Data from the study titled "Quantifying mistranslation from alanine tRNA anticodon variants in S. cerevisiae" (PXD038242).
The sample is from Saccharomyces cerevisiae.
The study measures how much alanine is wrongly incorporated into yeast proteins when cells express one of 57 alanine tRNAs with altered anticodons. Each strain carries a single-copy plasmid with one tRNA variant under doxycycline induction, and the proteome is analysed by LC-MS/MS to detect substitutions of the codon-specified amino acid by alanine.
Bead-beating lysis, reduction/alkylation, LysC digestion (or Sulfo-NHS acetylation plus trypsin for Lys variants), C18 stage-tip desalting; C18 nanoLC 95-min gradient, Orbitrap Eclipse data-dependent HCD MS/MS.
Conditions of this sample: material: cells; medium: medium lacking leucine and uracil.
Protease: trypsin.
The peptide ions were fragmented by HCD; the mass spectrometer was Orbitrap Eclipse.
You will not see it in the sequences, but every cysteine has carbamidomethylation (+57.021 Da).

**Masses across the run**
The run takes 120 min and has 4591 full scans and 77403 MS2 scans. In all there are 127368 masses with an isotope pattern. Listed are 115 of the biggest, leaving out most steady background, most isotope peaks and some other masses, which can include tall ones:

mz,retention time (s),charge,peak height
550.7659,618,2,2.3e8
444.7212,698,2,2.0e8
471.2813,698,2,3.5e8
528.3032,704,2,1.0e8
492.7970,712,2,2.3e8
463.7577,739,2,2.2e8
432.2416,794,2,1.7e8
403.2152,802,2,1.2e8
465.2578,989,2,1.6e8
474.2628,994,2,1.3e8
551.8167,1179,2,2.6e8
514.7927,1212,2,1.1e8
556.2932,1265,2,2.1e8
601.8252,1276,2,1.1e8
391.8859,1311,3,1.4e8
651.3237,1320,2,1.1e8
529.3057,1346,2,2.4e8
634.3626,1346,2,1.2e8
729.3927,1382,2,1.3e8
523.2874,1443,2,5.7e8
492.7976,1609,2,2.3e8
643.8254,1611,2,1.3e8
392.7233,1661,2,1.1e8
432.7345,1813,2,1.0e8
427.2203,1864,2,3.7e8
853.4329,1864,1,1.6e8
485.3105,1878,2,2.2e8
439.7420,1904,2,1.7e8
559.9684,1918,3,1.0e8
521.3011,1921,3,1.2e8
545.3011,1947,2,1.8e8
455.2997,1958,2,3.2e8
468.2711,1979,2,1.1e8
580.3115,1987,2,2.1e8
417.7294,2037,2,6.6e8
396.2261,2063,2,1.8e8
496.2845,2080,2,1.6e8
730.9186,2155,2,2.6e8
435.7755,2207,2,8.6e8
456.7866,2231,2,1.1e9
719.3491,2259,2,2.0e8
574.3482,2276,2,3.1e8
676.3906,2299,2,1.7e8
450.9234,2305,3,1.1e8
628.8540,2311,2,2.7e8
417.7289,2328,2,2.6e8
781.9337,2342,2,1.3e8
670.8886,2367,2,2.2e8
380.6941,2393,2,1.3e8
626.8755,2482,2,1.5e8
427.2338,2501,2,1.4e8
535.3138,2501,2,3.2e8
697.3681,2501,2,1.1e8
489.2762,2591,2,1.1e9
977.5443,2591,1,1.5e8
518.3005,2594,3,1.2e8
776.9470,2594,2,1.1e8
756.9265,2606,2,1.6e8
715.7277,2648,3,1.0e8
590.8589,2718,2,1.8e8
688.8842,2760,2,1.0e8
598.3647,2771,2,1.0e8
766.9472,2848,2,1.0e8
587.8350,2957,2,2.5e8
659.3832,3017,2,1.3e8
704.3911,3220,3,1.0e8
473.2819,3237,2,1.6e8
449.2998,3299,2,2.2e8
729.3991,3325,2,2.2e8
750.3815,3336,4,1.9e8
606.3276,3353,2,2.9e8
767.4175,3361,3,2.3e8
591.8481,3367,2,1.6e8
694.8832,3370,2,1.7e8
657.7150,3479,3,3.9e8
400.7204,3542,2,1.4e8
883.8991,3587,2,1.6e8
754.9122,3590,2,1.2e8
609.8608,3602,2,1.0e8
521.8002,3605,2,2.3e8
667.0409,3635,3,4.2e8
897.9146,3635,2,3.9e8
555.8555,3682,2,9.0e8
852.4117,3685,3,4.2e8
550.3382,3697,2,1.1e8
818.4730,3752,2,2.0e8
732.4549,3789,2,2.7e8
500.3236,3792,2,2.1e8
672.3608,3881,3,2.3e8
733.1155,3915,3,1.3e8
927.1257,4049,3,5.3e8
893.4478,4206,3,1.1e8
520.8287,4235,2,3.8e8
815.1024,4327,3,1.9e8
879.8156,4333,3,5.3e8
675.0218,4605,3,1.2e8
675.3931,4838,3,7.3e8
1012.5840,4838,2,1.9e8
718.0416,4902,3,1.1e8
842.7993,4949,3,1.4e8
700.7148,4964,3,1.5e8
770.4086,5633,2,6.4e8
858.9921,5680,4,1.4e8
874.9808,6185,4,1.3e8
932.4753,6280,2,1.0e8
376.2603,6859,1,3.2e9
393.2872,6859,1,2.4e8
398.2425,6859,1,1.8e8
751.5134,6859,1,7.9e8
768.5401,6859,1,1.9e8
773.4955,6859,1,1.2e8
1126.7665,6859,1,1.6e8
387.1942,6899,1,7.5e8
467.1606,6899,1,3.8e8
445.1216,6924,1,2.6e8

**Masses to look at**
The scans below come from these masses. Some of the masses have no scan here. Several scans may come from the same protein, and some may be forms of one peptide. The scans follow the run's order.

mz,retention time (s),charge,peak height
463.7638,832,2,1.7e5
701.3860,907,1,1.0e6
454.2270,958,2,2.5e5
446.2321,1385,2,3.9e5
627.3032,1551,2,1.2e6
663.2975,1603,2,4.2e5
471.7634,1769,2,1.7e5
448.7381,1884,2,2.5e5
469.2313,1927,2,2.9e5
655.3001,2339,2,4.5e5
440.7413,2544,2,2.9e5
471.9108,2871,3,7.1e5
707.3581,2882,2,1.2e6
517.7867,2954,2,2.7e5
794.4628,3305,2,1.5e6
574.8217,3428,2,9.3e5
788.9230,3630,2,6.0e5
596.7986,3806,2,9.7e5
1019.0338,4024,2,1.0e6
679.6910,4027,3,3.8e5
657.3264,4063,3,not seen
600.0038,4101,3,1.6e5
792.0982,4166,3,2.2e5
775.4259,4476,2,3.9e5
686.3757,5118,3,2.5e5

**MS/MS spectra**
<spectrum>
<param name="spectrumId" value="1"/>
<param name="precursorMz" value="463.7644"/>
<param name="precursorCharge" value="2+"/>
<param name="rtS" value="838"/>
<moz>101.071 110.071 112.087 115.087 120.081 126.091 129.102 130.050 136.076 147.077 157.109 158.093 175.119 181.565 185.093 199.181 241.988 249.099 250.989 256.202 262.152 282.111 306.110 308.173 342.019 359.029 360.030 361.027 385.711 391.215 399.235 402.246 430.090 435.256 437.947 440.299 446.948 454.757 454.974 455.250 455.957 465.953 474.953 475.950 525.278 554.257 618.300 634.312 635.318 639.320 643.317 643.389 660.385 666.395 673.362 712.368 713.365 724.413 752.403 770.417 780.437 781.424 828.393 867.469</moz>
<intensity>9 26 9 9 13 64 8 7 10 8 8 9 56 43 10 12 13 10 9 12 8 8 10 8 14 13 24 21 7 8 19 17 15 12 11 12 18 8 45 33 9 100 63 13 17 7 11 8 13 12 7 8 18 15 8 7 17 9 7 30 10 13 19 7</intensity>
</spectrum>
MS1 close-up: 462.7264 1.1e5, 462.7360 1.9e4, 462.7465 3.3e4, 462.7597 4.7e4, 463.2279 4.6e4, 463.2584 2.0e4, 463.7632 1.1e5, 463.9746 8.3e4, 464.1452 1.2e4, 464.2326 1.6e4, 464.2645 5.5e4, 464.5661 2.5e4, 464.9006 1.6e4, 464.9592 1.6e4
Putative peptide: RPGVDNLR
Estimated confidence: firm
Close rivals: nothing close
Source protein: DNA-directed RNA polymerase III subunit RPC1 (RPO31, P04051)
What each peak is:
175.119  y(1) +R
402.246  y(3) +NL
673.362  y(6) +GVD
770.417  y(7) +P
385.711  y(7)²⁺
525.278  b(5)
639.320  b(6) +N
752.403  b(7) +L
157.109  y(1)-H2O
158.093  y(1)-NH3
724.413  a(7)
454.757  p-H2O²⁺
455.250  p-NH3²⁺
112.087  Imm-R-NH3

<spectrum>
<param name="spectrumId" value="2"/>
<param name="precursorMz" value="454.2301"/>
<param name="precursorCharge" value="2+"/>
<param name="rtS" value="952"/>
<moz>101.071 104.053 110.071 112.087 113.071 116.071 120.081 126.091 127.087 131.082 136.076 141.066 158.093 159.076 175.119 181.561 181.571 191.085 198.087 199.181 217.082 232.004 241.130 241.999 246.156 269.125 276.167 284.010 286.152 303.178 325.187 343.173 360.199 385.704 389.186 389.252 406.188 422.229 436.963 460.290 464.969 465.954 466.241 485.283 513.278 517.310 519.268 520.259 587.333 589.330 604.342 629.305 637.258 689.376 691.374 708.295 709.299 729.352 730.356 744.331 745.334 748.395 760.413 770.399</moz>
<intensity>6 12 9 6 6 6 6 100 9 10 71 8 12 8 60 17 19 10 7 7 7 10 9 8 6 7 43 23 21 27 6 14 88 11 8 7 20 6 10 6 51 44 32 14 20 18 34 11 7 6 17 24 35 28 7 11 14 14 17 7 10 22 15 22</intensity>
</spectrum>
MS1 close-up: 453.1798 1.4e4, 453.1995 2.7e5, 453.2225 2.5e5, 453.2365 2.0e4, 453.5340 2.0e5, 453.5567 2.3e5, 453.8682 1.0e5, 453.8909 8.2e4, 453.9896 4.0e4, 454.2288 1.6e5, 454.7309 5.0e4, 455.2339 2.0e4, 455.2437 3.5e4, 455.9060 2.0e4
Putative peptide: M(ox)AK(ac)LCAR
Estimated confidence: firm
Close rivals: nothing close
Source protein: DNA-directed RNA polymerase III subunit RPC1 (RPO31, P04051)
What each peak is:
175.119  y(1) +R
246.156  y(2) +A
406.188  y(3) +C
519.268  y(4) +L
689.376  y(5) +K(ac)
760.413  y(6) +A
389.186  b(3) +M(ox)AK(ac)
158.093  y(1)-NH3
325.187  b(3)-CH4SO
191.085  a(2)
422.229  p-CH4SO²⁺
104.053  Imm-M
112.087  Imm-R-NH3
126.091  Imm-K(ac)-NH3

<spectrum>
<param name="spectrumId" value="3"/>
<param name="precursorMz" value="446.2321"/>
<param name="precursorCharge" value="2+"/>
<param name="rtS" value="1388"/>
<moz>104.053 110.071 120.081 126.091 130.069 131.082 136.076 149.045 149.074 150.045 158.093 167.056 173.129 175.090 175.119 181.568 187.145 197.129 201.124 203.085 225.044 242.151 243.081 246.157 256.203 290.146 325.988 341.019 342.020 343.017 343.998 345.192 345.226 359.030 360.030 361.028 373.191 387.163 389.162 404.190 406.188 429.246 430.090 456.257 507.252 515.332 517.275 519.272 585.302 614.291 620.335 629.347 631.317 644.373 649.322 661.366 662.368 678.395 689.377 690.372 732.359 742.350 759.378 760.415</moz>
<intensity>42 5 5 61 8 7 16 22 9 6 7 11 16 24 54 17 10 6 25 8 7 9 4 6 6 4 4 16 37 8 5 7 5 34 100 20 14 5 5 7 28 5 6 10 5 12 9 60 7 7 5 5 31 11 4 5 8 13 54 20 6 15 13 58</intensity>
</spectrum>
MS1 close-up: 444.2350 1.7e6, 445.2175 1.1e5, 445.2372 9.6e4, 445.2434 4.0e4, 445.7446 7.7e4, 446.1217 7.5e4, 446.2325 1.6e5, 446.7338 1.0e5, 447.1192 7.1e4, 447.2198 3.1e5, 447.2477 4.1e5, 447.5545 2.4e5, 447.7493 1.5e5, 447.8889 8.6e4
Against scan 2, the neutral mass is about 16.00 Da lighter. The peaks in common include scan 2's y(1), y(2), y(3), y(4), y(5) and y(6). Shifted by that mass: scan 2's b(3) to 373.191.
Putative peptide: MAK(ac)LCAR
Estimated confidence: firm
Close rivals: nothing close
Source protein: DNA-directed RNA polymerase III subunit RPC1 (RPO31, P04051)
What each peak is:
175.119  y(1) +R
246.157  y(2) +A
406.188  y(3) +C
519.272  y(4) +L
689.377  y(5) +K(ac)
345.192  y(5)²⁺
760.415  y(6) +A
203.085  b(2) +MA
373.191  b(3) +K(ac)
158.093  y(1)-NH3
389.162  y(3)-NH3
175.090  a(2)
104.053  Imm-M
126.091  Imm-K(ac)-NH3

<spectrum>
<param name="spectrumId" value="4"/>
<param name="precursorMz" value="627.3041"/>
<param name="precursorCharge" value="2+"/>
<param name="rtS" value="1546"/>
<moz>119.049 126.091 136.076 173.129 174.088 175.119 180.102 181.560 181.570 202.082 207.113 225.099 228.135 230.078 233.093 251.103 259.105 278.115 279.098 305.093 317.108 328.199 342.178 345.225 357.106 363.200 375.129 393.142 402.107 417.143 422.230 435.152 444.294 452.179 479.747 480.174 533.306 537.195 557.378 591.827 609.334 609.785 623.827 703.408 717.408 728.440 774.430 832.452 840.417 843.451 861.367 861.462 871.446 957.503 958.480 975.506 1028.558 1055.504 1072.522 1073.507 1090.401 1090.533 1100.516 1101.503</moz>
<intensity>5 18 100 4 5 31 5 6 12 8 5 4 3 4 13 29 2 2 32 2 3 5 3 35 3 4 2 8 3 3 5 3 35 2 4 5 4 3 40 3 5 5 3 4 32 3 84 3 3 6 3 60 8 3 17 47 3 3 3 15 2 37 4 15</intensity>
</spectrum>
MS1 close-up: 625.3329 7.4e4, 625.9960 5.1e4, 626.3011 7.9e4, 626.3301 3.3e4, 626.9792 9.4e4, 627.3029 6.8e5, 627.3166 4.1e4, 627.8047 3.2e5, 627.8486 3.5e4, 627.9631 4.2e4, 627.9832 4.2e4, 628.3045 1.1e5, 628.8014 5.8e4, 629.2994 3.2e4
Putative peptide: YDNSGCLVK(ac)R
Estimated confidence: firm
Close rivals: nothing close
Source protein: DNA-directed RNA polymerase III subunit RPC1 (RPO31, P04051)
What each peak is:
175.119  y(1) +R
345.225  y(2) +K(ac)
444.294  y(3) +V
557.378  y(4) +L
717.408  y(5) +C
774.430  y(6) +G
861.462  y(7) +S
975.506  y(8) +N
1090.533  y(9) +D
279.098  b(2) +YD
393.142  b(3) +N
480.174  b(4) +S
537.195  b(5) +G
328.199  y(2)-NH3
843.451  y(7)-H2O
422.230  y(7)-H2O²⁺
957.503  y(8)-H2O
958.480  y(8)-NH3
479.747  y(8)-NH3²⁺
1072.522  y(9)-H2O
1073.507  y(9)-NH3
375.129  b(3)-H2O
251.103  a(2)
452.179  a(4)
174.088  int. NS-CO
202.082  int. NS
230.078  int. DN
259.105  int. NSG
305.093  int. SGC
317.108  int. DNS
126.091  Imm-K(ac)-NH3
136.076  Imm-Y

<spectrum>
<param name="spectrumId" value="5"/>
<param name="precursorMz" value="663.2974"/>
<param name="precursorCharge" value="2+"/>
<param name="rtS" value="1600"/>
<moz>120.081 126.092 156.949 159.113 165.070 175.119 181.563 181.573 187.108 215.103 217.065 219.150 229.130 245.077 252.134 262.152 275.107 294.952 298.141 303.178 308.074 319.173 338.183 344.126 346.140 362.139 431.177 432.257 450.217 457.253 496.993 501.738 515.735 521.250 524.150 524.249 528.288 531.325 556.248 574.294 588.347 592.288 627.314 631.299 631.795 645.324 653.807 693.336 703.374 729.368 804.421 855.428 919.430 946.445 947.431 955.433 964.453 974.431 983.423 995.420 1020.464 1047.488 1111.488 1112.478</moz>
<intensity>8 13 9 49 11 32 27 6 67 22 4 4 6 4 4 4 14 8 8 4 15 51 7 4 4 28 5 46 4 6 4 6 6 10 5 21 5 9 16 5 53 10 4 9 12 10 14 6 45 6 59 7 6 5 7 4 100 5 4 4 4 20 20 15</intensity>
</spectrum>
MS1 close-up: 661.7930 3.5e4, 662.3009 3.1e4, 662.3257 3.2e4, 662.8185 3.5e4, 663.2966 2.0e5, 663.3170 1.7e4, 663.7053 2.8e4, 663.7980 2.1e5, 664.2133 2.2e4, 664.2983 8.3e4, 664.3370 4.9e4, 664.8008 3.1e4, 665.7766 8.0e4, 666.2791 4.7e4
Putative peptide: DVM(ox)CTDGVIGSR
Estimated confidence: firm
Close rivals: nothing close
Source protein: DNA-directed RNA polymerase III subunit RPC1 (RPO31, P04051)
What each peak is:
175.119  y(1) +R
262.152  y(2) +S
319.173  y(3) +G
432.257  y(4) +I
531.325  y(5) +V
588.347  y(6) +G
703.374  y(7) +D
804.421  y(8) +T
964.453  y(9) +C
1111.488  y(10) +M(ox)
556.248  y(10)²⁺
215.103  b(2) +DV
362.139  b(3) +M(ox)
946.445  y(9)-H2O
947.431  y(9)-NH3
1047.488  y(10)-CH4SO
524.249  y(10)-CH4SO²⁺
298.141  b(3)-CH4SO
344.126  b(3)-H2O
187.108  a(2)
631.299  p-CH4SO²⁺
308.074  int. M(ox)C
524.150  int. M(ox)CTD
631.795  p-CH4SO²⁺ 13C

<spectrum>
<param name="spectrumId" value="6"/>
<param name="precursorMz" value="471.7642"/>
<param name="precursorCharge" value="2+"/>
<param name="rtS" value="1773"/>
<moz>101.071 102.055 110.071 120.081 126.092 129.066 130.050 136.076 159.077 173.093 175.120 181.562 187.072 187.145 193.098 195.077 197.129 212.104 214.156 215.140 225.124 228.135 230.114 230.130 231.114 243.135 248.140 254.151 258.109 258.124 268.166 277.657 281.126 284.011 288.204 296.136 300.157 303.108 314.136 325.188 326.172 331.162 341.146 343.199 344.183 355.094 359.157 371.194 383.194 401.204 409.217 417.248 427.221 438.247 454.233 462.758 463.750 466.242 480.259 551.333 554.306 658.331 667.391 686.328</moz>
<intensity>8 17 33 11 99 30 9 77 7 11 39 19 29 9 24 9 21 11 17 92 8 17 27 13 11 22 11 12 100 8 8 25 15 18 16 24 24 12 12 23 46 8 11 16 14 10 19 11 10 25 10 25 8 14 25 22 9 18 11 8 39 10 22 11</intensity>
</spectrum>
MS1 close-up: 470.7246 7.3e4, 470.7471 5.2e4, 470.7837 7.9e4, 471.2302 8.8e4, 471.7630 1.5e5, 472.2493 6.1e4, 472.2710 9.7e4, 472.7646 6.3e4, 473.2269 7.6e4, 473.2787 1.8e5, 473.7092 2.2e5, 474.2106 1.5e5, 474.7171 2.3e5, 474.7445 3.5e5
Putative peptide: QFLHELR
Estimated confidence: firm
Close rivals: nothing close
Source protein: DNA-directed RNA polymerase III subunit RPC1 (RPO31, P04051)
What each peak is:
175.120  y(1) +R
288.204  y(2) +L
417.248  y(3) +E
554.306  y(4) +H
277.657  y(4)²⁺
667.391  y(5) +L
258.124  b(2)-H2O
101.071  a(1)
248.140  a(2)
462.758  p-H2O²⁺
102.055  Imm-E
110.071  Imm-H
120.081  Imm-F

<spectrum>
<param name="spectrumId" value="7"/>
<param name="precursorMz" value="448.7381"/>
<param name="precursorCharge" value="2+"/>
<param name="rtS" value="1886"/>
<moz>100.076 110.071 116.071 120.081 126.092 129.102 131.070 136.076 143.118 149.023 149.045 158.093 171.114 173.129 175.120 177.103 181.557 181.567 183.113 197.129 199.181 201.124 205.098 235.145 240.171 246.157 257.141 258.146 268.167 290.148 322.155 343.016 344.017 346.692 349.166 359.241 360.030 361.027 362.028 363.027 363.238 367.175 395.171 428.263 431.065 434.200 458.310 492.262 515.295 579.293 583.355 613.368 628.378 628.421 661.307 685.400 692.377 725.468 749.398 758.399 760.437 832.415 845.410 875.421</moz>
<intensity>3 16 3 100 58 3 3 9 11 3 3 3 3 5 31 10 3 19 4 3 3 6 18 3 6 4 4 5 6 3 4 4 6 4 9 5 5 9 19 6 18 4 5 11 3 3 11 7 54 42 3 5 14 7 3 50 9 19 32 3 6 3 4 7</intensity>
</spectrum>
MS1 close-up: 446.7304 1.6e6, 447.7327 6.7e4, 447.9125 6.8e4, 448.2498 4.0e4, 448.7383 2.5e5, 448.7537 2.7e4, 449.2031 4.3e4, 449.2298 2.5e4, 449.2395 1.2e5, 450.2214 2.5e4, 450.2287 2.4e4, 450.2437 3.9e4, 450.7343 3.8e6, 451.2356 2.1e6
Putative peptide: FGLSK(ac)M(ox)R
Estimated confidence: firm
Close rivals: nothing close
Source protein: DNA-directed RNA polymerase III subunit RPC1 (RPO31, P04051)
What each peak is:
175.120  y(1) +R
322.155  y(2) +M(ox)
492.262  y(3) +K(ac)
579.293  y(4) +S
290.148  y(4)²⁺
692.377  y(5) +L
346.692  y(5)²⁺
749.398  y(6) +G
205.098  b(2) +FG
158.093  y(1)-NH3
428.263  y(3)-CH4SO
515.295  y(4)-CH4SO
628.378  y(5)-CH4SO
685.400  y(6)-CH4SO
177.103  a(2)
258.146  int. GLS
120.081  Imm-F
126.092  Imm-K(ac)-NH3
143.118  Imm-K(ac)

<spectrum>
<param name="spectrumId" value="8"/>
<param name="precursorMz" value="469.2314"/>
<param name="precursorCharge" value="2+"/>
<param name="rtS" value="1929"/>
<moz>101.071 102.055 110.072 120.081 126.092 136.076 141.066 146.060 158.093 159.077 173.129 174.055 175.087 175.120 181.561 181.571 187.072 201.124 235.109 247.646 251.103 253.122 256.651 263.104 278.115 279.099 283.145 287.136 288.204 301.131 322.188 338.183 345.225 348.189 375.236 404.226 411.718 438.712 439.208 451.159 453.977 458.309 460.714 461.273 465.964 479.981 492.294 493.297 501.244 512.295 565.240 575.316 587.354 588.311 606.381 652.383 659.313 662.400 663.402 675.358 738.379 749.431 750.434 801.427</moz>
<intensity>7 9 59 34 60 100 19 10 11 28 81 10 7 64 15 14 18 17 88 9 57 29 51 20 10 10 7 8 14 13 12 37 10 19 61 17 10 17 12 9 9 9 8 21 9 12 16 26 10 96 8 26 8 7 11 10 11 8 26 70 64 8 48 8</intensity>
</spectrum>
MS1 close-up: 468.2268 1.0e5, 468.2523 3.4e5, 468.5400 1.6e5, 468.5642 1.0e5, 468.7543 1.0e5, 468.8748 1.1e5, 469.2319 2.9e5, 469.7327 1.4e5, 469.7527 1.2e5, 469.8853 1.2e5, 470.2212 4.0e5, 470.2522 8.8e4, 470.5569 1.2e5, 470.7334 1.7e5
Putative peptide: DFYHSLR
Estimated confidence: good
Close rivals: nothing close
Source protein: DNA-directed RNA polymerase III subunit RPC1 (RPO31, P04051)
What each peak is:
175.120  y(1) +R
288.204  y(2) +L
375.236  y(3) +S
512.295  y(4) +H
256.651  y(4)²⁺
675.358  y(5) +Y
338.183  y(5)²⁺
411.718  y(6)²⁺ +F
263.104  b(2) +DF
158.093  y(1)-NH3
247.646  y(4)-H2O²⁺
235.109  a(2)
460.714  p-NH3²⁺
173.129  int. SL-CO
201.124  int. SL
301.131  int. YH
501.244  int. YHSL
110.072  Imm-H
120.081  Imm-F
136.076  Imm-Y

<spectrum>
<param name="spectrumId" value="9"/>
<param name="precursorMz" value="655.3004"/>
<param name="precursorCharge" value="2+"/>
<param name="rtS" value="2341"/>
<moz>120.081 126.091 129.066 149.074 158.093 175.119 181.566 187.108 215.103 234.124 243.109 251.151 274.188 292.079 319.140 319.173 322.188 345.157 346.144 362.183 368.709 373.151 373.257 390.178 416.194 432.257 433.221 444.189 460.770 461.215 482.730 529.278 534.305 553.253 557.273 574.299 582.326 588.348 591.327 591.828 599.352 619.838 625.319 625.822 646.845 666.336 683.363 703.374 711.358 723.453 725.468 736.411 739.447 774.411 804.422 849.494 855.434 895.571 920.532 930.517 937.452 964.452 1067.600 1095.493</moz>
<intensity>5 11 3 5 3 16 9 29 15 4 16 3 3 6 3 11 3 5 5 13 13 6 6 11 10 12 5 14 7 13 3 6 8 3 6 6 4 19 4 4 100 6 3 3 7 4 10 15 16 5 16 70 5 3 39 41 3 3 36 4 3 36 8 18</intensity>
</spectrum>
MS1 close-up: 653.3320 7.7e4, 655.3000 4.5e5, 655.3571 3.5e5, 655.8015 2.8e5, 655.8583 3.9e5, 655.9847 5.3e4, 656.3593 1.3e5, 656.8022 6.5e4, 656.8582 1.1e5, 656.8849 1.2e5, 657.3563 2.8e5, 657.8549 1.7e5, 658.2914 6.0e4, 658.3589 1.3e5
Compared with scan 5, this peptide measures about 15.99 Da lighter. The peaks in common include that scan's b(2), y(1), y(3), y(4), y(6), y(7), y(8) and y(9). Moved by the same mass: scan 5's b(3) to 346.144, y(10) to 1095.493.
Putative peptide: DVMCTDGVIGSR
Estimated confidence: firm
Close rivals: nothing close
Source protein: DNA-directed RNA polymerase III subunit RPC1 (RPO31, P04051)
What each peak is:
175.119  y(1) +R
319.173  y(3) +GS
432.257  y(4) +I
588.348  y(6) +GV
703.374  y(7) +D
804.422  y(8) +T
964.452  y(9) +C
482.730  y(9)²⁺
1095.493  y(10) +M
215.103  b(2) +DV
346.144  b(3) +M
158.093  y(1)-NH3
187.108  a(2)

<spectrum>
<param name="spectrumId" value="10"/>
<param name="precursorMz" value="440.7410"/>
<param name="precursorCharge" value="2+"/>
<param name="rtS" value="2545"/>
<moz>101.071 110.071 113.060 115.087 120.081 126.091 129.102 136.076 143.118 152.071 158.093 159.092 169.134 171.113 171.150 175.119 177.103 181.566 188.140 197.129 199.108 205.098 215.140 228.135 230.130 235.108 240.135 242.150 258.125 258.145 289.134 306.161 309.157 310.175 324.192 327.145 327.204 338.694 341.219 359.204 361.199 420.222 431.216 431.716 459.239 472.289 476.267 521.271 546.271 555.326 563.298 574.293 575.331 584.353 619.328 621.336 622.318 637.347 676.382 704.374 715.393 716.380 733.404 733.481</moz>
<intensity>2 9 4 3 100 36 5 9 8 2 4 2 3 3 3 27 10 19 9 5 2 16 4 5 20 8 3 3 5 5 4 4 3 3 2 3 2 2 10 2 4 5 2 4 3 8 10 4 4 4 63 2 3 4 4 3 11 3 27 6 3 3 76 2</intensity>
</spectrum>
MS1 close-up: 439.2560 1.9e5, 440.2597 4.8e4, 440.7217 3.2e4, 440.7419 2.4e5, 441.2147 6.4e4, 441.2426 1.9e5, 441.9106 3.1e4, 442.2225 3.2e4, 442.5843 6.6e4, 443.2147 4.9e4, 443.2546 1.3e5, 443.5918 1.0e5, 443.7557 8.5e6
Relative to scan 7, this peptide measures about 15.99 Da lighter. Recurring here: that scan's b(2) and y(1). Moved by the same mass, divided by the ion's charge: that scan's y(2) to 306.161, y(3) to 476.267, y(4) to 563.298, y(5) to 676.382, y(5)²⁺ to 338.694.
Putative peptide: FGLSK(ac)MR
Estimated confidence: firm
Close rivals: nothing close
Source protein: DNA-directed RNA polymerase III subunit RPC1 (RPO31, P04051)
What each peak is:
175.119  y(1) +R
306.161  y(2) +M
476.267  y(3) +K(ac)
563.298  y(4) +S
676.382  y(5) +L
338.694  y(5)²⁺
733.404  y(6) +G
205.098  b(2) +FG
158.093  y(1)-NH3
289.134  y(2)-NH3
459.239  y(3)-NH3
546.271  y(4)-NH3
715.393  y(6)-H2O
716.380  y(6)-NH3
177.103  a(2)
171.113  int. GL
240.135  int. SK(ac)-H2O
258.145  int. SK(ac)
120.081  Imm-F
126.091  Imm-K(ac)-NH3
143.118  Imm-K(ac)

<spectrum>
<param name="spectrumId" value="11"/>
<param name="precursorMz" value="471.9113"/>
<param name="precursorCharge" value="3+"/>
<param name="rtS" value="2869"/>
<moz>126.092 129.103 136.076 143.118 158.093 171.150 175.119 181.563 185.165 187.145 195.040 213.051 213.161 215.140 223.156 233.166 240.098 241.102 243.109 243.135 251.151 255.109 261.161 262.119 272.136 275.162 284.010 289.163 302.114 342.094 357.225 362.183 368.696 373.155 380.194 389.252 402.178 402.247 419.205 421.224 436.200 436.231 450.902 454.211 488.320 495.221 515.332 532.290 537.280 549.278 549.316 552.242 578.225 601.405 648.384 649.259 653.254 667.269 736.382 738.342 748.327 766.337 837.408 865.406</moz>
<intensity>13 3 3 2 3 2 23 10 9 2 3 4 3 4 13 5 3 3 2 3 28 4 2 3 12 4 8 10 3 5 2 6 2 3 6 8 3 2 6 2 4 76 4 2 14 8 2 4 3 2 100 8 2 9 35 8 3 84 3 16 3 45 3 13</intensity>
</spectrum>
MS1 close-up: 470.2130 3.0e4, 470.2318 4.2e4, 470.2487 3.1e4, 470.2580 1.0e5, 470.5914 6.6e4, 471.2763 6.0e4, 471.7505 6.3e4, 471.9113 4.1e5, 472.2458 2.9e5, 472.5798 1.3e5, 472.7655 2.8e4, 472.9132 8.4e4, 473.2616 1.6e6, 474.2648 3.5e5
Putative peptide: HLEDGDVVLFNR
Estimated confidence: firm
Close rivals: nothing close
Source protein: DNA-directed RNA polymerase III subunit RPC1 (RPO31, P04051)
What each peak is:
175.119  y(1) +R
289.163  y(2) +N
436.231  y(3) +F
549.316  y(4) +L
275.162  y(4)²⁺
648.384  y(5) +V
251.151  b(2) +HL
380.194  b(3) +E
495.221  b(4) +D
552.242  b(5) +G
667.269  b(6) +D
766.337  b(7) +V
865.406  b(8) +V
158.093  y(1)-NH3
272.136  y(2)-NH3
419.205  y(3)-NH3
532.290  y(4)-NH3
362.183  b(3)-H2O
649.259  b(6)-H2O
748.327  b(7)-H2O
223.156  a(2)
738.342  a(7)
837.408  a(8)
185.165  int. VL-CO
213.161  int. VL
215.140  int. LE-CO
233.166  int. LF-CO
243.135  int. LE
261.161  int. LF
262.119  int. FN

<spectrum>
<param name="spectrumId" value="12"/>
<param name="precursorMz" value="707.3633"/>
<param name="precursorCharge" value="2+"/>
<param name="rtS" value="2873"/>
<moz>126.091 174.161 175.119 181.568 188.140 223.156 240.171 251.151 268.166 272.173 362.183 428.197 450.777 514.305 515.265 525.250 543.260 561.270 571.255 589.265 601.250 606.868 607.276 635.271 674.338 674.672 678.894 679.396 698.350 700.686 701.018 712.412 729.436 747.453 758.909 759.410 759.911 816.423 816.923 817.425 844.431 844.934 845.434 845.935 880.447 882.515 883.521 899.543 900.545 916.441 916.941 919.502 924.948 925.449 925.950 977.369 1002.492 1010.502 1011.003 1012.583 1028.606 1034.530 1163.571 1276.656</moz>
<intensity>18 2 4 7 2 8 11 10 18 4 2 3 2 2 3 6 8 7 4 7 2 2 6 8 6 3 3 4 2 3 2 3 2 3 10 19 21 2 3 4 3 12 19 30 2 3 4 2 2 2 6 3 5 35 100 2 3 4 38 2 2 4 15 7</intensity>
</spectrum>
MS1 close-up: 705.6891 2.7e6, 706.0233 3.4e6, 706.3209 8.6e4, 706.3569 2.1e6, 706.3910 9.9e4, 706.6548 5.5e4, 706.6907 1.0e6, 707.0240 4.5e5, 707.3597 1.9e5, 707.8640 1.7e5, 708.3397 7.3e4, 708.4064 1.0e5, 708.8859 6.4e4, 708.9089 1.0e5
Putative peptide: HLEDGDVVLFNR
Estimated confidence: good
Close rivals: nothing close
Source protein: DNA-directed RNA polymerase III subunit RPC1 (RPO31, P04051)
What each peak is:
175.119  y(1) +R
747.453  y(6)
919.502  y(8) +GD
1034.530  y(9) +D
1163.571  y(10) +E
1276.656  y(11) +L
251.151  b(2) +HL
362.183  b(3)-H2O
223.156  a(2)
698.350  p-H2O²⁺

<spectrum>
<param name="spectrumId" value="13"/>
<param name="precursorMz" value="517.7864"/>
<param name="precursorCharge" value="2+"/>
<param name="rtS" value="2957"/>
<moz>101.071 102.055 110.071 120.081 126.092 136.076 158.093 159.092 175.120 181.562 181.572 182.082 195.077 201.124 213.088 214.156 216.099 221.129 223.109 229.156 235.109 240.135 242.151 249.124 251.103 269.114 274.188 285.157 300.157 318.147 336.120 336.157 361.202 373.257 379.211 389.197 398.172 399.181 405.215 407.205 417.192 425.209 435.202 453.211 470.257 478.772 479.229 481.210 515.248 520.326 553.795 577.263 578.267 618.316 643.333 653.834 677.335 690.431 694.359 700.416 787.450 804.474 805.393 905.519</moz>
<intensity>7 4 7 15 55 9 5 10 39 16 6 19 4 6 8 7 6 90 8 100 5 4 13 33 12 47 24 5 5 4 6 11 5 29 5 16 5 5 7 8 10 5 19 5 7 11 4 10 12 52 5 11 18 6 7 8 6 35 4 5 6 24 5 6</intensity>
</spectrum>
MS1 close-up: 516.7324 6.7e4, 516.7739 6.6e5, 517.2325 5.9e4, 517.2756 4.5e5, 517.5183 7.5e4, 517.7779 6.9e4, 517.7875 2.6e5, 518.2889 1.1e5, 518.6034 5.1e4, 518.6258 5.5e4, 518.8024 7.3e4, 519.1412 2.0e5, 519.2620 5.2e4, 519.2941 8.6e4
Putative peptide: (ac)-STNK(ac)FVVR
Estimated confidence: firm
Close rivals: nothing close
Source protein: Uncharacterized ABC transporter ATP-binding protein YDR061W (YDR061W, Q12298)
What each peak is:
175.120  y(1) +R
274.188  y(2) +V
373.257  y(3) +V
520.326  y(4) +F
690.431  y(5) +K(ac)
804.474  y(6) +N
905.519  y(7) +T
515.248  b(4)
158.093  y(1)-NH3
787.450  y(6)-NH3
213.088  b(2)-H2O
249.124  b(4)-H2O²⁺
102.055  a(1)
120.081  Imm-F
126.092  Imm-K(ac)-NH3

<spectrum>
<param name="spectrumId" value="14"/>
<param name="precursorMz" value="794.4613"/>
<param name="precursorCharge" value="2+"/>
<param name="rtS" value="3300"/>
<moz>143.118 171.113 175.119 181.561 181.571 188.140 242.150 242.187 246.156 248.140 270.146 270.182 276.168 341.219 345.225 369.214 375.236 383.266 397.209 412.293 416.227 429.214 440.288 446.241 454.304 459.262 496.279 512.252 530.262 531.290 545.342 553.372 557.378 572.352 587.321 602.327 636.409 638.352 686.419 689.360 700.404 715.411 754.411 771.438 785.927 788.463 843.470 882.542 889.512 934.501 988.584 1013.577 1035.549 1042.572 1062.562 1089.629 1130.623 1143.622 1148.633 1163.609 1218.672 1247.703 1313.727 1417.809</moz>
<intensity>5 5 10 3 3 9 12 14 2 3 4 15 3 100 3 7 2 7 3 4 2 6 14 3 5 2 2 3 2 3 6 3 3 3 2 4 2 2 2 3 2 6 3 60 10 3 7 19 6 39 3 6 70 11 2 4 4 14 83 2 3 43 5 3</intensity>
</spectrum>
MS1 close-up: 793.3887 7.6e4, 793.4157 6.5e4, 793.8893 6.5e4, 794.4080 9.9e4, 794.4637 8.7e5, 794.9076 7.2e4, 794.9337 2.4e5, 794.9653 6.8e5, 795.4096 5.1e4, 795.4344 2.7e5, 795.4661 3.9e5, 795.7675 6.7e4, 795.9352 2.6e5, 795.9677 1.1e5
Putative peptide: VAK(ac)VLTYPEK(ac)VTR
Estimated confidence: good
Close rivals: nothing close
Source protein: DNA-directed RNA polymerase III subunit RPC1 (RPO31, P04051)
What each peak is:
175.119  y(1) +R
276.168  y(2) +T
375.236  y(3) +V
545.342  y(4) +K(ac)
771.438  y(6) +PE
934.501  y(7) +Y
1035.549  y(8) +T
1148.633  y(9) +L
1247.703  y(10) +V
1417.809  y(11) +K(ac)
171.113  b(2) +VA
341.219  b(3) +K(ac)
440.288  b(4) +V
553.372  b(5) +L
754.411  y(6)-NH3
1130.623  y(9)-H2O
700.404  y(11)-H2O²⁺
636.409  b(6)-H2O
143.118  a(2)
412.293  a(4)
242.150  int. AK(ac)
242.187  int. K(ac)V-CO
270.182  int. K(ac)V
383.266  int. K(ac)VL
397.209  int. PEK(ac)
454.304  int. AK(ac)VL
496.279  int. PEK(ac)V

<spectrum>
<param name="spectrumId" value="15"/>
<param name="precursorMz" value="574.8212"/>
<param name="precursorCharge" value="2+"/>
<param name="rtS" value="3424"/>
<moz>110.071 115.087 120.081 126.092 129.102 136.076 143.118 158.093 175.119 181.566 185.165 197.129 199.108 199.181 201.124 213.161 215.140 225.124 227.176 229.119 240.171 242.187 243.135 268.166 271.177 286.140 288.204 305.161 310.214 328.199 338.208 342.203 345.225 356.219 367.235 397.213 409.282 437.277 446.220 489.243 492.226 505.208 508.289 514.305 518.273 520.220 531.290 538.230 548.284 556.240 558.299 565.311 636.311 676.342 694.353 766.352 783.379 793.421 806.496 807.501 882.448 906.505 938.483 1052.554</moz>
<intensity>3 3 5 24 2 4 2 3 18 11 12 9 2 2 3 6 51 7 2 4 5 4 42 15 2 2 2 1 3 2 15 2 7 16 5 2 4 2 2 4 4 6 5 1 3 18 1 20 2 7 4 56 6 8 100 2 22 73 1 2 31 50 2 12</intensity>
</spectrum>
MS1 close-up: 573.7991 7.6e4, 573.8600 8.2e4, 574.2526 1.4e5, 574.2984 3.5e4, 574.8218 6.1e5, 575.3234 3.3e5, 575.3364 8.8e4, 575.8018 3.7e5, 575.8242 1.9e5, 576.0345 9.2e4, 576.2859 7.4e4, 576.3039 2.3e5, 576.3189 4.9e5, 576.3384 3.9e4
Putative peptide: ELLVEGYGLR
Estimated confidence: firm
Close rivals: nothing close
Source protein: DNA-directed RNA polymerase III subunit RPC1 (RPO31, P04051)
What each peak is:
175.119  y(1) +R
288.204  y(2) +L
345.225  y(3) +G
508.289  y(4) +Y
565.311  y(5) +G
694.353  y(6) +E
793.421  y(7) +V
397.213  y(7)²⁺
906.505  y(8) +L
243.135  b(2) +EL
356.219  b(3) +L
158.093  y(1)-NH3
271.177  y(2)-NH3
328.199  y(3)-NH3
548.284  y(5)-NH3
676.342  y(6)-H2O
225.124  b(2)-H2O
338.208  b(3)-H2O
437.277  b(4)-H2O
215.140  a(2)
185.165  int. LV-CO
199.181  int. LL-CO
201.124  int. VE-CO
213.161  int. LV
227.176  int. LL
229.119  int. VE
286.140  int. VEG
342.203  int. LVE
136.076  Imm-Y

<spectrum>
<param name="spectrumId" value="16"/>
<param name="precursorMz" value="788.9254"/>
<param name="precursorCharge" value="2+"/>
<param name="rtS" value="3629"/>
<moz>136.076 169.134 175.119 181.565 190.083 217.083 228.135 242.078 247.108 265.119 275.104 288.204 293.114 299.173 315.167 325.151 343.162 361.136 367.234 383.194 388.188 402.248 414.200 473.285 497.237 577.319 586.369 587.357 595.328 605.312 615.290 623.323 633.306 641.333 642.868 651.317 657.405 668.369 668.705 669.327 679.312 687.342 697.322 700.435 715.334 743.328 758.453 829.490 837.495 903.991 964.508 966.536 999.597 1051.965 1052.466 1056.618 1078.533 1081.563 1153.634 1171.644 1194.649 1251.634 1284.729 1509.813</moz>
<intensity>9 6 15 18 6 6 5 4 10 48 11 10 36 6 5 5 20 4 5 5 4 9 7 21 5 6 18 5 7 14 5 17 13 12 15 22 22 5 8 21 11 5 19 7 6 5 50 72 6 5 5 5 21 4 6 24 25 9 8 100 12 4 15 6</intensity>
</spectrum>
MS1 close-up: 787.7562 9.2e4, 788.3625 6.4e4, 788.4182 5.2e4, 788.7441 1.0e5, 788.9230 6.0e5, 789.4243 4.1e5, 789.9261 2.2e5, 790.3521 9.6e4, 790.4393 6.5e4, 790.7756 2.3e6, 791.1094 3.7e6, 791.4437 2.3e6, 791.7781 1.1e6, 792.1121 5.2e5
Putative peptide: EYIN(deam)GK(ac)ATALANLR
Estimated confidence: good
Close rivals: nothing close
Source protein: DNA-directed RNA polymerase III subunit RPC1 (RPO31, P04051)
What each peak is:
175.119  y(1) +R
288.204  y(2) +L
402.248  y(3) +N
473.285  y(4) +A
586.369  y(5) +L
657.405  y(6) +A
758.453  y(7) +T
829.490  y(8) +A
999.597  y(9) +K(ac)
1056.618  y(10) +G
1171.644  y(11) +N(deam)
1284.729  y(12) +I
642.868  y(12)²⁺
293.114  b(2) +EY
1153.634  y(11)-H2O
577.319  y(11)-H2O²⁺
275.104  b(2)-H2O
388.188  b(3)-H2O
265.119  a(2)
228.135  int. GK(ac)
299.173  int. GK(ac)A
343.162  int. N(deam)GK(ac)
414.200  int. N(deam)GK(ac)A
136.076  Imm-Y

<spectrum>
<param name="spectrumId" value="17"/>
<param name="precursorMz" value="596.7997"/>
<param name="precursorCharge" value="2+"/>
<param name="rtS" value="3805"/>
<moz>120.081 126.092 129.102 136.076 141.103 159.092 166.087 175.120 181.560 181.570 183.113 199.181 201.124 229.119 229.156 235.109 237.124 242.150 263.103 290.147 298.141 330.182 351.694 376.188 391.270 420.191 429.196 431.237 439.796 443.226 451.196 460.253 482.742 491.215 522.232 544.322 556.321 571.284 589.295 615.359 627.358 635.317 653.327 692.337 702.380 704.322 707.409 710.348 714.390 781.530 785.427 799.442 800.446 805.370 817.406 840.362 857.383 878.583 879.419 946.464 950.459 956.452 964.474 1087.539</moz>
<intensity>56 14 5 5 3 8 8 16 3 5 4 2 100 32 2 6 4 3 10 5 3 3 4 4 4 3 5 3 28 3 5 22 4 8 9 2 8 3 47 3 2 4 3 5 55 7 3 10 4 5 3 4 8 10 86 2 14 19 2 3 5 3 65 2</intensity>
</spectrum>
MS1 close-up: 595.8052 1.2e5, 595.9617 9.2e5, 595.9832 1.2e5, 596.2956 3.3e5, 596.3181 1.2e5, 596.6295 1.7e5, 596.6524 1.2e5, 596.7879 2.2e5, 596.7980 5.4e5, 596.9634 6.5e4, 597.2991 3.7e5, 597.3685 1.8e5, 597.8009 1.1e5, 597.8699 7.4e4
Putative peptide: DLFDLEK(ac)DR
Estimated confidence: firm
Close rivals: nothing close
Source protein: DNA-directed RNA polymerase III subunit RPC1 (RPO31, P04051)
What each peak is:
175.120  y(1) +R
290.147  y(2) +D
460.253  y(3) +K(ac)
589.295  y(4) +E
702.380  y(5) +L
351.694  y(5)²⁺
817.406  y(6) +D
964.474  y(7) +F
482.742  y(7)²⁺
229.119  b(2) +DL
376.188  b(3) +F
491.215  b(4) +D
443.226  y(3)-NH3
571.284  y(4)-H2O
946.464  y(7)-H2O
201.124  a(2)
235.109  int. FD-CO
263.103  int. FD
120.081  Imm-F
126.092  Imm-K(ac)-NH3

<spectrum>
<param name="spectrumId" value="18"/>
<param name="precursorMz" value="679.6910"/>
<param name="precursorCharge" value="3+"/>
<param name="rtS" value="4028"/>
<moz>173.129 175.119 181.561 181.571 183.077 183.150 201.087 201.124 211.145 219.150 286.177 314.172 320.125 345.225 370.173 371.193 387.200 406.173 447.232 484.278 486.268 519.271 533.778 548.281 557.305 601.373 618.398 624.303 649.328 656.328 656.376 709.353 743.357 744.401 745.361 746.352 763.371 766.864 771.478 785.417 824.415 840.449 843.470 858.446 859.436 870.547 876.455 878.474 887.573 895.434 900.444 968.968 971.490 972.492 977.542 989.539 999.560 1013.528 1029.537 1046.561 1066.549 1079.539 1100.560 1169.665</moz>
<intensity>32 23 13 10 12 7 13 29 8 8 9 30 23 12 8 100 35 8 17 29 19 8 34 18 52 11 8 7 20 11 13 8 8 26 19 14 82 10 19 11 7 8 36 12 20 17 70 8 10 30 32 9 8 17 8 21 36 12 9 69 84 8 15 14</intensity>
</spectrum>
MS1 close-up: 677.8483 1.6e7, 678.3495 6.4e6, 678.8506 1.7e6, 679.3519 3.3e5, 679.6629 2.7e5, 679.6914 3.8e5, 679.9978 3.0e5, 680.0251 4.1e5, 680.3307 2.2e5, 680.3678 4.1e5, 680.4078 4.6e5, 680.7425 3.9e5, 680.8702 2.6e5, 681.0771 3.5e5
Putative peptide: TVISPDPNLSIDEVAVPDR
Estimated confidence: firm
Close rivals: nothing close
Source protein: DNA-directed RNA polymerase III subunit RPC1 (RPO31, P04051)
What each peak is:
175.119  y(1) +R
387.200  y(3) +PD
486.268  y(4) +V
557.305  y(5) +A
656.376  y(6) +V
785.417  y(7) +E
900.444  y(8) +D
1013.528  y(9) +I
1100.560  y(10) +S
201.124  b(2) +TV
824.415  b(8)
370.173  y(3)-NH3
173.129  a(2)
624.303  int. PDPNLS

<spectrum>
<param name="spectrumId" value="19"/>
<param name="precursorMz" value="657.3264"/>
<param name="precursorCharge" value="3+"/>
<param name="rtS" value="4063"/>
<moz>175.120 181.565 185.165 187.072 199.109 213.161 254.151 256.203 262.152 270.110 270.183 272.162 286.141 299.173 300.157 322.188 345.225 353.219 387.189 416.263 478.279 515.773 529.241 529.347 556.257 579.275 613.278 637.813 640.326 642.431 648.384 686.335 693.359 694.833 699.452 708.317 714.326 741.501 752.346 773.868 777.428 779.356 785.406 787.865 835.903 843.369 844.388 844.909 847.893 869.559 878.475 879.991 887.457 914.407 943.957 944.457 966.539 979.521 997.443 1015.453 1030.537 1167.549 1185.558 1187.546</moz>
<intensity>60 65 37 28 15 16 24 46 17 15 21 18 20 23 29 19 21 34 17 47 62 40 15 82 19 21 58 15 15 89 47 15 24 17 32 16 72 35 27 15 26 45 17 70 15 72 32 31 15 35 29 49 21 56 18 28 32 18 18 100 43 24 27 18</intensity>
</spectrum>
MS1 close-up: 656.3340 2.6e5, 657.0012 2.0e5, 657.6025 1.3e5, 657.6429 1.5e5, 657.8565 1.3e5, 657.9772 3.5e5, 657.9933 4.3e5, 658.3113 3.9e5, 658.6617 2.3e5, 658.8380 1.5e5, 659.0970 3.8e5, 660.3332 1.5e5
Putative peptide: EGLVDTAVK(ac)TAETGYMSR
Estimated confidence: firm
Close rivals: nothing close
Source protein: DNA-directed RNA polymerase III subunit RPC1 (RPO31, P04051)
What each peak is:
175.120  y(1) +R
262.152  y(2) +S
556.257  y(4) +YM
613.278  y(5) +G
714.326  y(6) +T
843.369  y(7) +E
914.407  y(8) +A
1015.453  y(9) +T
1185.558  y(10) +K(ac)
835.903  y(15)²⁺
187.072  b(2) +EG
300.157  b(3) +L
686.335  b(7)
785.406  b(8) +V
997.443  y(9)-H2O
1167.549  y(10)-H2O
272.162  a(3)
270.183  int. GLV
387.189  int. VDTA

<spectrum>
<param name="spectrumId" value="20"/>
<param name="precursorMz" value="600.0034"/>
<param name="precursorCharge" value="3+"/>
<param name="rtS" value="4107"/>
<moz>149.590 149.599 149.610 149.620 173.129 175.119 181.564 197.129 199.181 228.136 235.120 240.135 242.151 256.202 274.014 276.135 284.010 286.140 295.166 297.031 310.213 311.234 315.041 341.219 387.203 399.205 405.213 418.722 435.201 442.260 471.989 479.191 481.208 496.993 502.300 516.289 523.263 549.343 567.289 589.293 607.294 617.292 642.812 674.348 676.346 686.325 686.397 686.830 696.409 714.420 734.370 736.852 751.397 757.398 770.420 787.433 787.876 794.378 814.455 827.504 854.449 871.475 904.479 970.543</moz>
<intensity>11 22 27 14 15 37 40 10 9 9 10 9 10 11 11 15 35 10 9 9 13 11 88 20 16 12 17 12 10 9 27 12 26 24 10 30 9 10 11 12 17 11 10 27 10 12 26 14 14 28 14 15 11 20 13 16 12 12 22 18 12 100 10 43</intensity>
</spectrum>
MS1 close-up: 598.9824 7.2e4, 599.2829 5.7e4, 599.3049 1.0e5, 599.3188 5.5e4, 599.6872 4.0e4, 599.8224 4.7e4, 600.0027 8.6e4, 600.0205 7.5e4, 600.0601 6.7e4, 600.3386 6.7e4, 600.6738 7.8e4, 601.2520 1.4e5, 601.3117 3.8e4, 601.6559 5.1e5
Putative peptide: MK(ac)LAK(ac)NLQIGDVVER
Estimated confidence: speculative
Close rivals: nothing close
Source protein: DNA-directed RNA polymerase III subunit RPC1 (RPO31, P04051), if the peptide is right
What each peak is:
175.119  y(1) +R
502.300  y(4) +VVE
674.348  y(6) +GD
787.433  y(7) +I
770.420  b(6)
442.260  b(7)²⁺ +L

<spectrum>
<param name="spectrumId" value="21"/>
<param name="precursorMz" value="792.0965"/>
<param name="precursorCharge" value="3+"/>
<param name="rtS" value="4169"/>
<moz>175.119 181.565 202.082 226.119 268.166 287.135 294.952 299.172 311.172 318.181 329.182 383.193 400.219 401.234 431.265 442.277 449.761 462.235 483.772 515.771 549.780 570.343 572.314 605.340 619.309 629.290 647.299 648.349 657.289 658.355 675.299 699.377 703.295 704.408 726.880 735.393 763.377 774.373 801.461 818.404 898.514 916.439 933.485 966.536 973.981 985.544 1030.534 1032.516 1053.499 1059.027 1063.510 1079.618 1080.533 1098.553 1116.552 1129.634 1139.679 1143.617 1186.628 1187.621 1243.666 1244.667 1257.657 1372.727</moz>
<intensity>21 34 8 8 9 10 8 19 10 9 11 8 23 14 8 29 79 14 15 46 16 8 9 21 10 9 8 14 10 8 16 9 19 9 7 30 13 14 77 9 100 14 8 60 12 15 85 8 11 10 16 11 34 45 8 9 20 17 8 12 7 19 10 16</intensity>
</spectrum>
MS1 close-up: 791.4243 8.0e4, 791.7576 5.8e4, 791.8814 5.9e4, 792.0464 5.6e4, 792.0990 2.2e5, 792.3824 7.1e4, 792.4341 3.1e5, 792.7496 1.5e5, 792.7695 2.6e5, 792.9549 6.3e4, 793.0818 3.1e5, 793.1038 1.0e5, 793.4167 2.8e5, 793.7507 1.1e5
Putative peptide: ITNALFK(ac)SSLASNSPPVYPK(ac)R
Estimated confidence: good
Close rivals: nothing close
Source protein: Uncharacterized ABC transporter ATP-binding protein YDR061W (YDR061W, Q12298)
What each peak is:
175.119  y(1) +R
442.277  y(3) +PK(ac)
605.340  y(4) +Y
704.408  y(5) +V
801.461  y(6) +P
401.234  y(6)²⁺
898.514  y(7) +P
449.761  y(7)²⁺
985.544  y(8) +S
1186.628  y(10) +SN
1257.657  y(11) +A
329.182  b(3) +ITN
400.219  b(4) +A
311.172  b(3)-H2O
383.193  b(4)-NH3
287.135  int. TNA
299.172  int. NAL
431.265  int. LFK(ac)

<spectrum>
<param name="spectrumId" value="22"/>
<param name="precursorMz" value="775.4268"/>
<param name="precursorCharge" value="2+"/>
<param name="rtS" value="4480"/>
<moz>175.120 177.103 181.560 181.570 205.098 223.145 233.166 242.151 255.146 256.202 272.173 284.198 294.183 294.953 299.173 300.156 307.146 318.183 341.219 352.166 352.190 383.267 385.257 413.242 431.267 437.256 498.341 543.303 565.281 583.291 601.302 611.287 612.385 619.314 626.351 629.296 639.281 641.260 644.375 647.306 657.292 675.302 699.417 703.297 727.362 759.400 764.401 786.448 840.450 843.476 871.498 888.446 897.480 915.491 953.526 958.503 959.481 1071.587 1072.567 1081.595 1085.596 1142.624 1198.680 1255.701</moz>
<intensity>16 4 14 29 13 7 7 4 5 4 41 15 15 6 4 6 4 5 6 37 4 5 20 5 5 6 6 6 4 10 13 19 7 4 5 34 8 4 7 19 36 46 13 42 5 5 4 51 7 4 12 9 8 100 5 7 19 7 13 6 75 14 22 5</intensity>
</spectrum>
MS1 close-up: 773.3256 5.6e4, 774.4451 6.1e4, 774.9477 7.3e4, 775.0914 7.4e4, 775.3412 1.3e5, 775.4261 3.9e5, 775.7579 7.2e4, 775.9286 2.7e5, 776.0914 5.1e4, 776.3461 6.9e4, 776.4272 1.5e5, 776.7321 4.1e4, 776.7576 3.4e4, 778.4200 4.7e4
Putative peptide: FGFLK(ac)ESSNILPR
Estimated confidence: firm
Close rivals: nothing close
Source protein: Uncharacterized ABC transporter ATP-binding protein YDR061W (YDR061W, Q12298)
What each peak is:
175.120  y(1) +R
272.173  y(2) +P
385.257  y(3) +L
498.341  y(4) +I
612.385  y(5) +N
699.417  y(6) +S
786.448  y(7) +S
915.491  y(8) +E
1085.596  y(9) +K(ac)
543.303  y(9)²⁺
1198.680  y(10) +L
205.098  b(2) +FG
352.166  b(3) +F
764.401  b(6) +LK(ac)E
255.146  y(2)-NH3
897.480  y(8)-H2O
177.103  a(2)
256.202  int. LK(ac)-CO
284.198  int. LK(ac)
300.156  int. K(ac)E
318.183  int. GFL
341.219  int. NIL
413.242  int. LK(ac)E
431.267  int. FLK(ac)

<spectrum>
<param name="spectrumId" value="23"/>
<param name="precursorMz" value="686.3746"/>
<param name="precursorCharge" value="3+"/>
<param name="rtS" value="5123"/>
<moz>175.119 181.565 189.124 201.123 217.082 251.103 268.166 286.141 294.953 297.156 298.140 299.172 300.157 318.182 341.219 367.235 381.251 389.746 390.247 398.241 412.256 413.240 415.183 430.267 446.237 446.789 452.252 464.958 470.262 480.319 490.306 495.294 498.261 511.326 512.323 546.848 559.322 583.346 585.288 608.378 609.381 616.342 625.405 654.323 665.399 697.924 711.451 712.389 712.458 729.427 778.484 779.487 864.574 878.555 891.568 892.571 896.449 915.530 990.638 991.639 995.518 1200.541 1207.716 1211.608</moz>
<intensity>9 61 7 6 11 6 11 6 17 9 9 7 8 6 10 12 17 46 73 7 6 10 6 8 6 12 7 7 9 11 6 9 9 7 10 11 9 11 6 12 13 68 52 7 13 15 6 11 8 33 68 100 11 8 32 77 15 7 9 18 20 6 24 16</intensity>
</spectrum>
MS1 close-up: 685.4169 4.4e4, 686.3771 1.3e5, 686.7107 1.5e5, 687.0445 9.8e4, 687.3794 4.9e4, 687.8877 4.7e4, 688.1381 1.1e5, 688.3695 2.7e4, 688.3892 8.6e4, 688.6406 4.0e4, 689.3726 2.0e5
Putative peptide: TTTNHVLEVFSVLGIEAAR
Estimated confidence: firm
Close rivals: nothing close
Source protein: DNA-directed RNA polymerase III subunit RPC1 (RPO31, P04051)
What each peak is:
175.119  y(1) +R
446.237  y(4) +EAA
559.322  y(5) +I
616.342  y(6) +G
729.427  y(7) +L
915.530  y(9) +SV
654.323  b(6)
896.449  b(8) +LE
995.518  b(9) +V
498.261  b(9)²⁺
286.141  b(3)-H2O
1211.608  b(11)-H2O

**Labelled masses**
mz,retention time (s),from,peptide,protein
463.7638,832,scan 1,RPGVDNLR,RPO31
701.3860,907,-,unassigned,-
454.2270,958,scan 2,M(ox)AK(ac)LCAR,RPO31
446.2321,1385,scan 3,MAK(ac)LCAR,RPO31
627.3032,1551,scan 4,YDNSGCLVK(ac)R,RPO31
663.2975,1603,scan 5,DVM(ox)CTDGVIGSR,RPO31
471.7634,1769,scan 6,QFLHELR,RPO31
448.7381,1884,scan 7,FGLSK(ac)M(ox)R,RPO31
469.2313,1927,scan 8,DFYHSLR,RPO31
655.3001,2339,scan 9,DVMCTDGVIGSR,RPO31
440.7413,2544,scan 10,FGLSK(ac)MR,RPO31
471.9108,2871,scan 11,HLEDGDVVLFNR,RPO31
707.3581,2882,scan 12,HLEDGDVVLFNR,RPO31
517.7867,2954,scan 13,(ac)-STNK(ac)FVVR,YDR061W
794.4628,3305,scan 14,VAK(ac)VLTYPEK(ac)VTR,RPO31
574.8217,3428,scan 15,ELLVEGYGLR,RPO31
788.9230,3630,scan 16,EYIN(deam)GK(ac)ATALANLR,RPO31
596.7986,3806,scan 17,DLFDLEK(ac)DR,RPO31
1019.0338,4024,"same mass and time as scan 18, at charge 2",TVISPDPNLSIDEVAVPDR,RPO31
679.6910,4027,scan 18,TVISPDPNLSIDEVAVPDR,RPO31
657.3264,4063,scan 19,EGLVDTAVK(ac)TAETGYMSR,RPO31
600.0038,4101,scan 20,MK(ac)LAK(ac)NLQIGDVVER (only a guess),"RPO31, if the peptide is right"
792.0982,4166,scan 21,ITNALFK(ac)SSLASNSPPVYPK(ac)R,YDR061W
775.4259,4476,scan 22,FGFLK(ac)ESSNILPR,YDR061W
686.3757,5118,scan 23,TTTNHVLEVFSVLGIEAAR,RPO31

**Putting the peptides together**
- Scans 1, 2, 3, 4, 5, 6, 7, 8, 9, 10, 11, 12, 14, 15, 16, 17, 18, 19 and 23: 15 peptides of DNA-directed RNA polymerase III subunit RPC1 (RPO31, P04051). These scans cover residues 38-46, 122-136, 379-410, 465-476, 697-703, 870-887, 977-986, 1003-1023, 1292-1332 and 1374-1380 of its 1460 residues. Scan 20 may belong here too.
- Scans 13, 21 and 22: 3 peptides of Uncharacterized ABC transporter ATP-binding protein YDR061W (YDR061W, Q12298). These scans cover residues 2-30 and 70-82 of its 539 residues.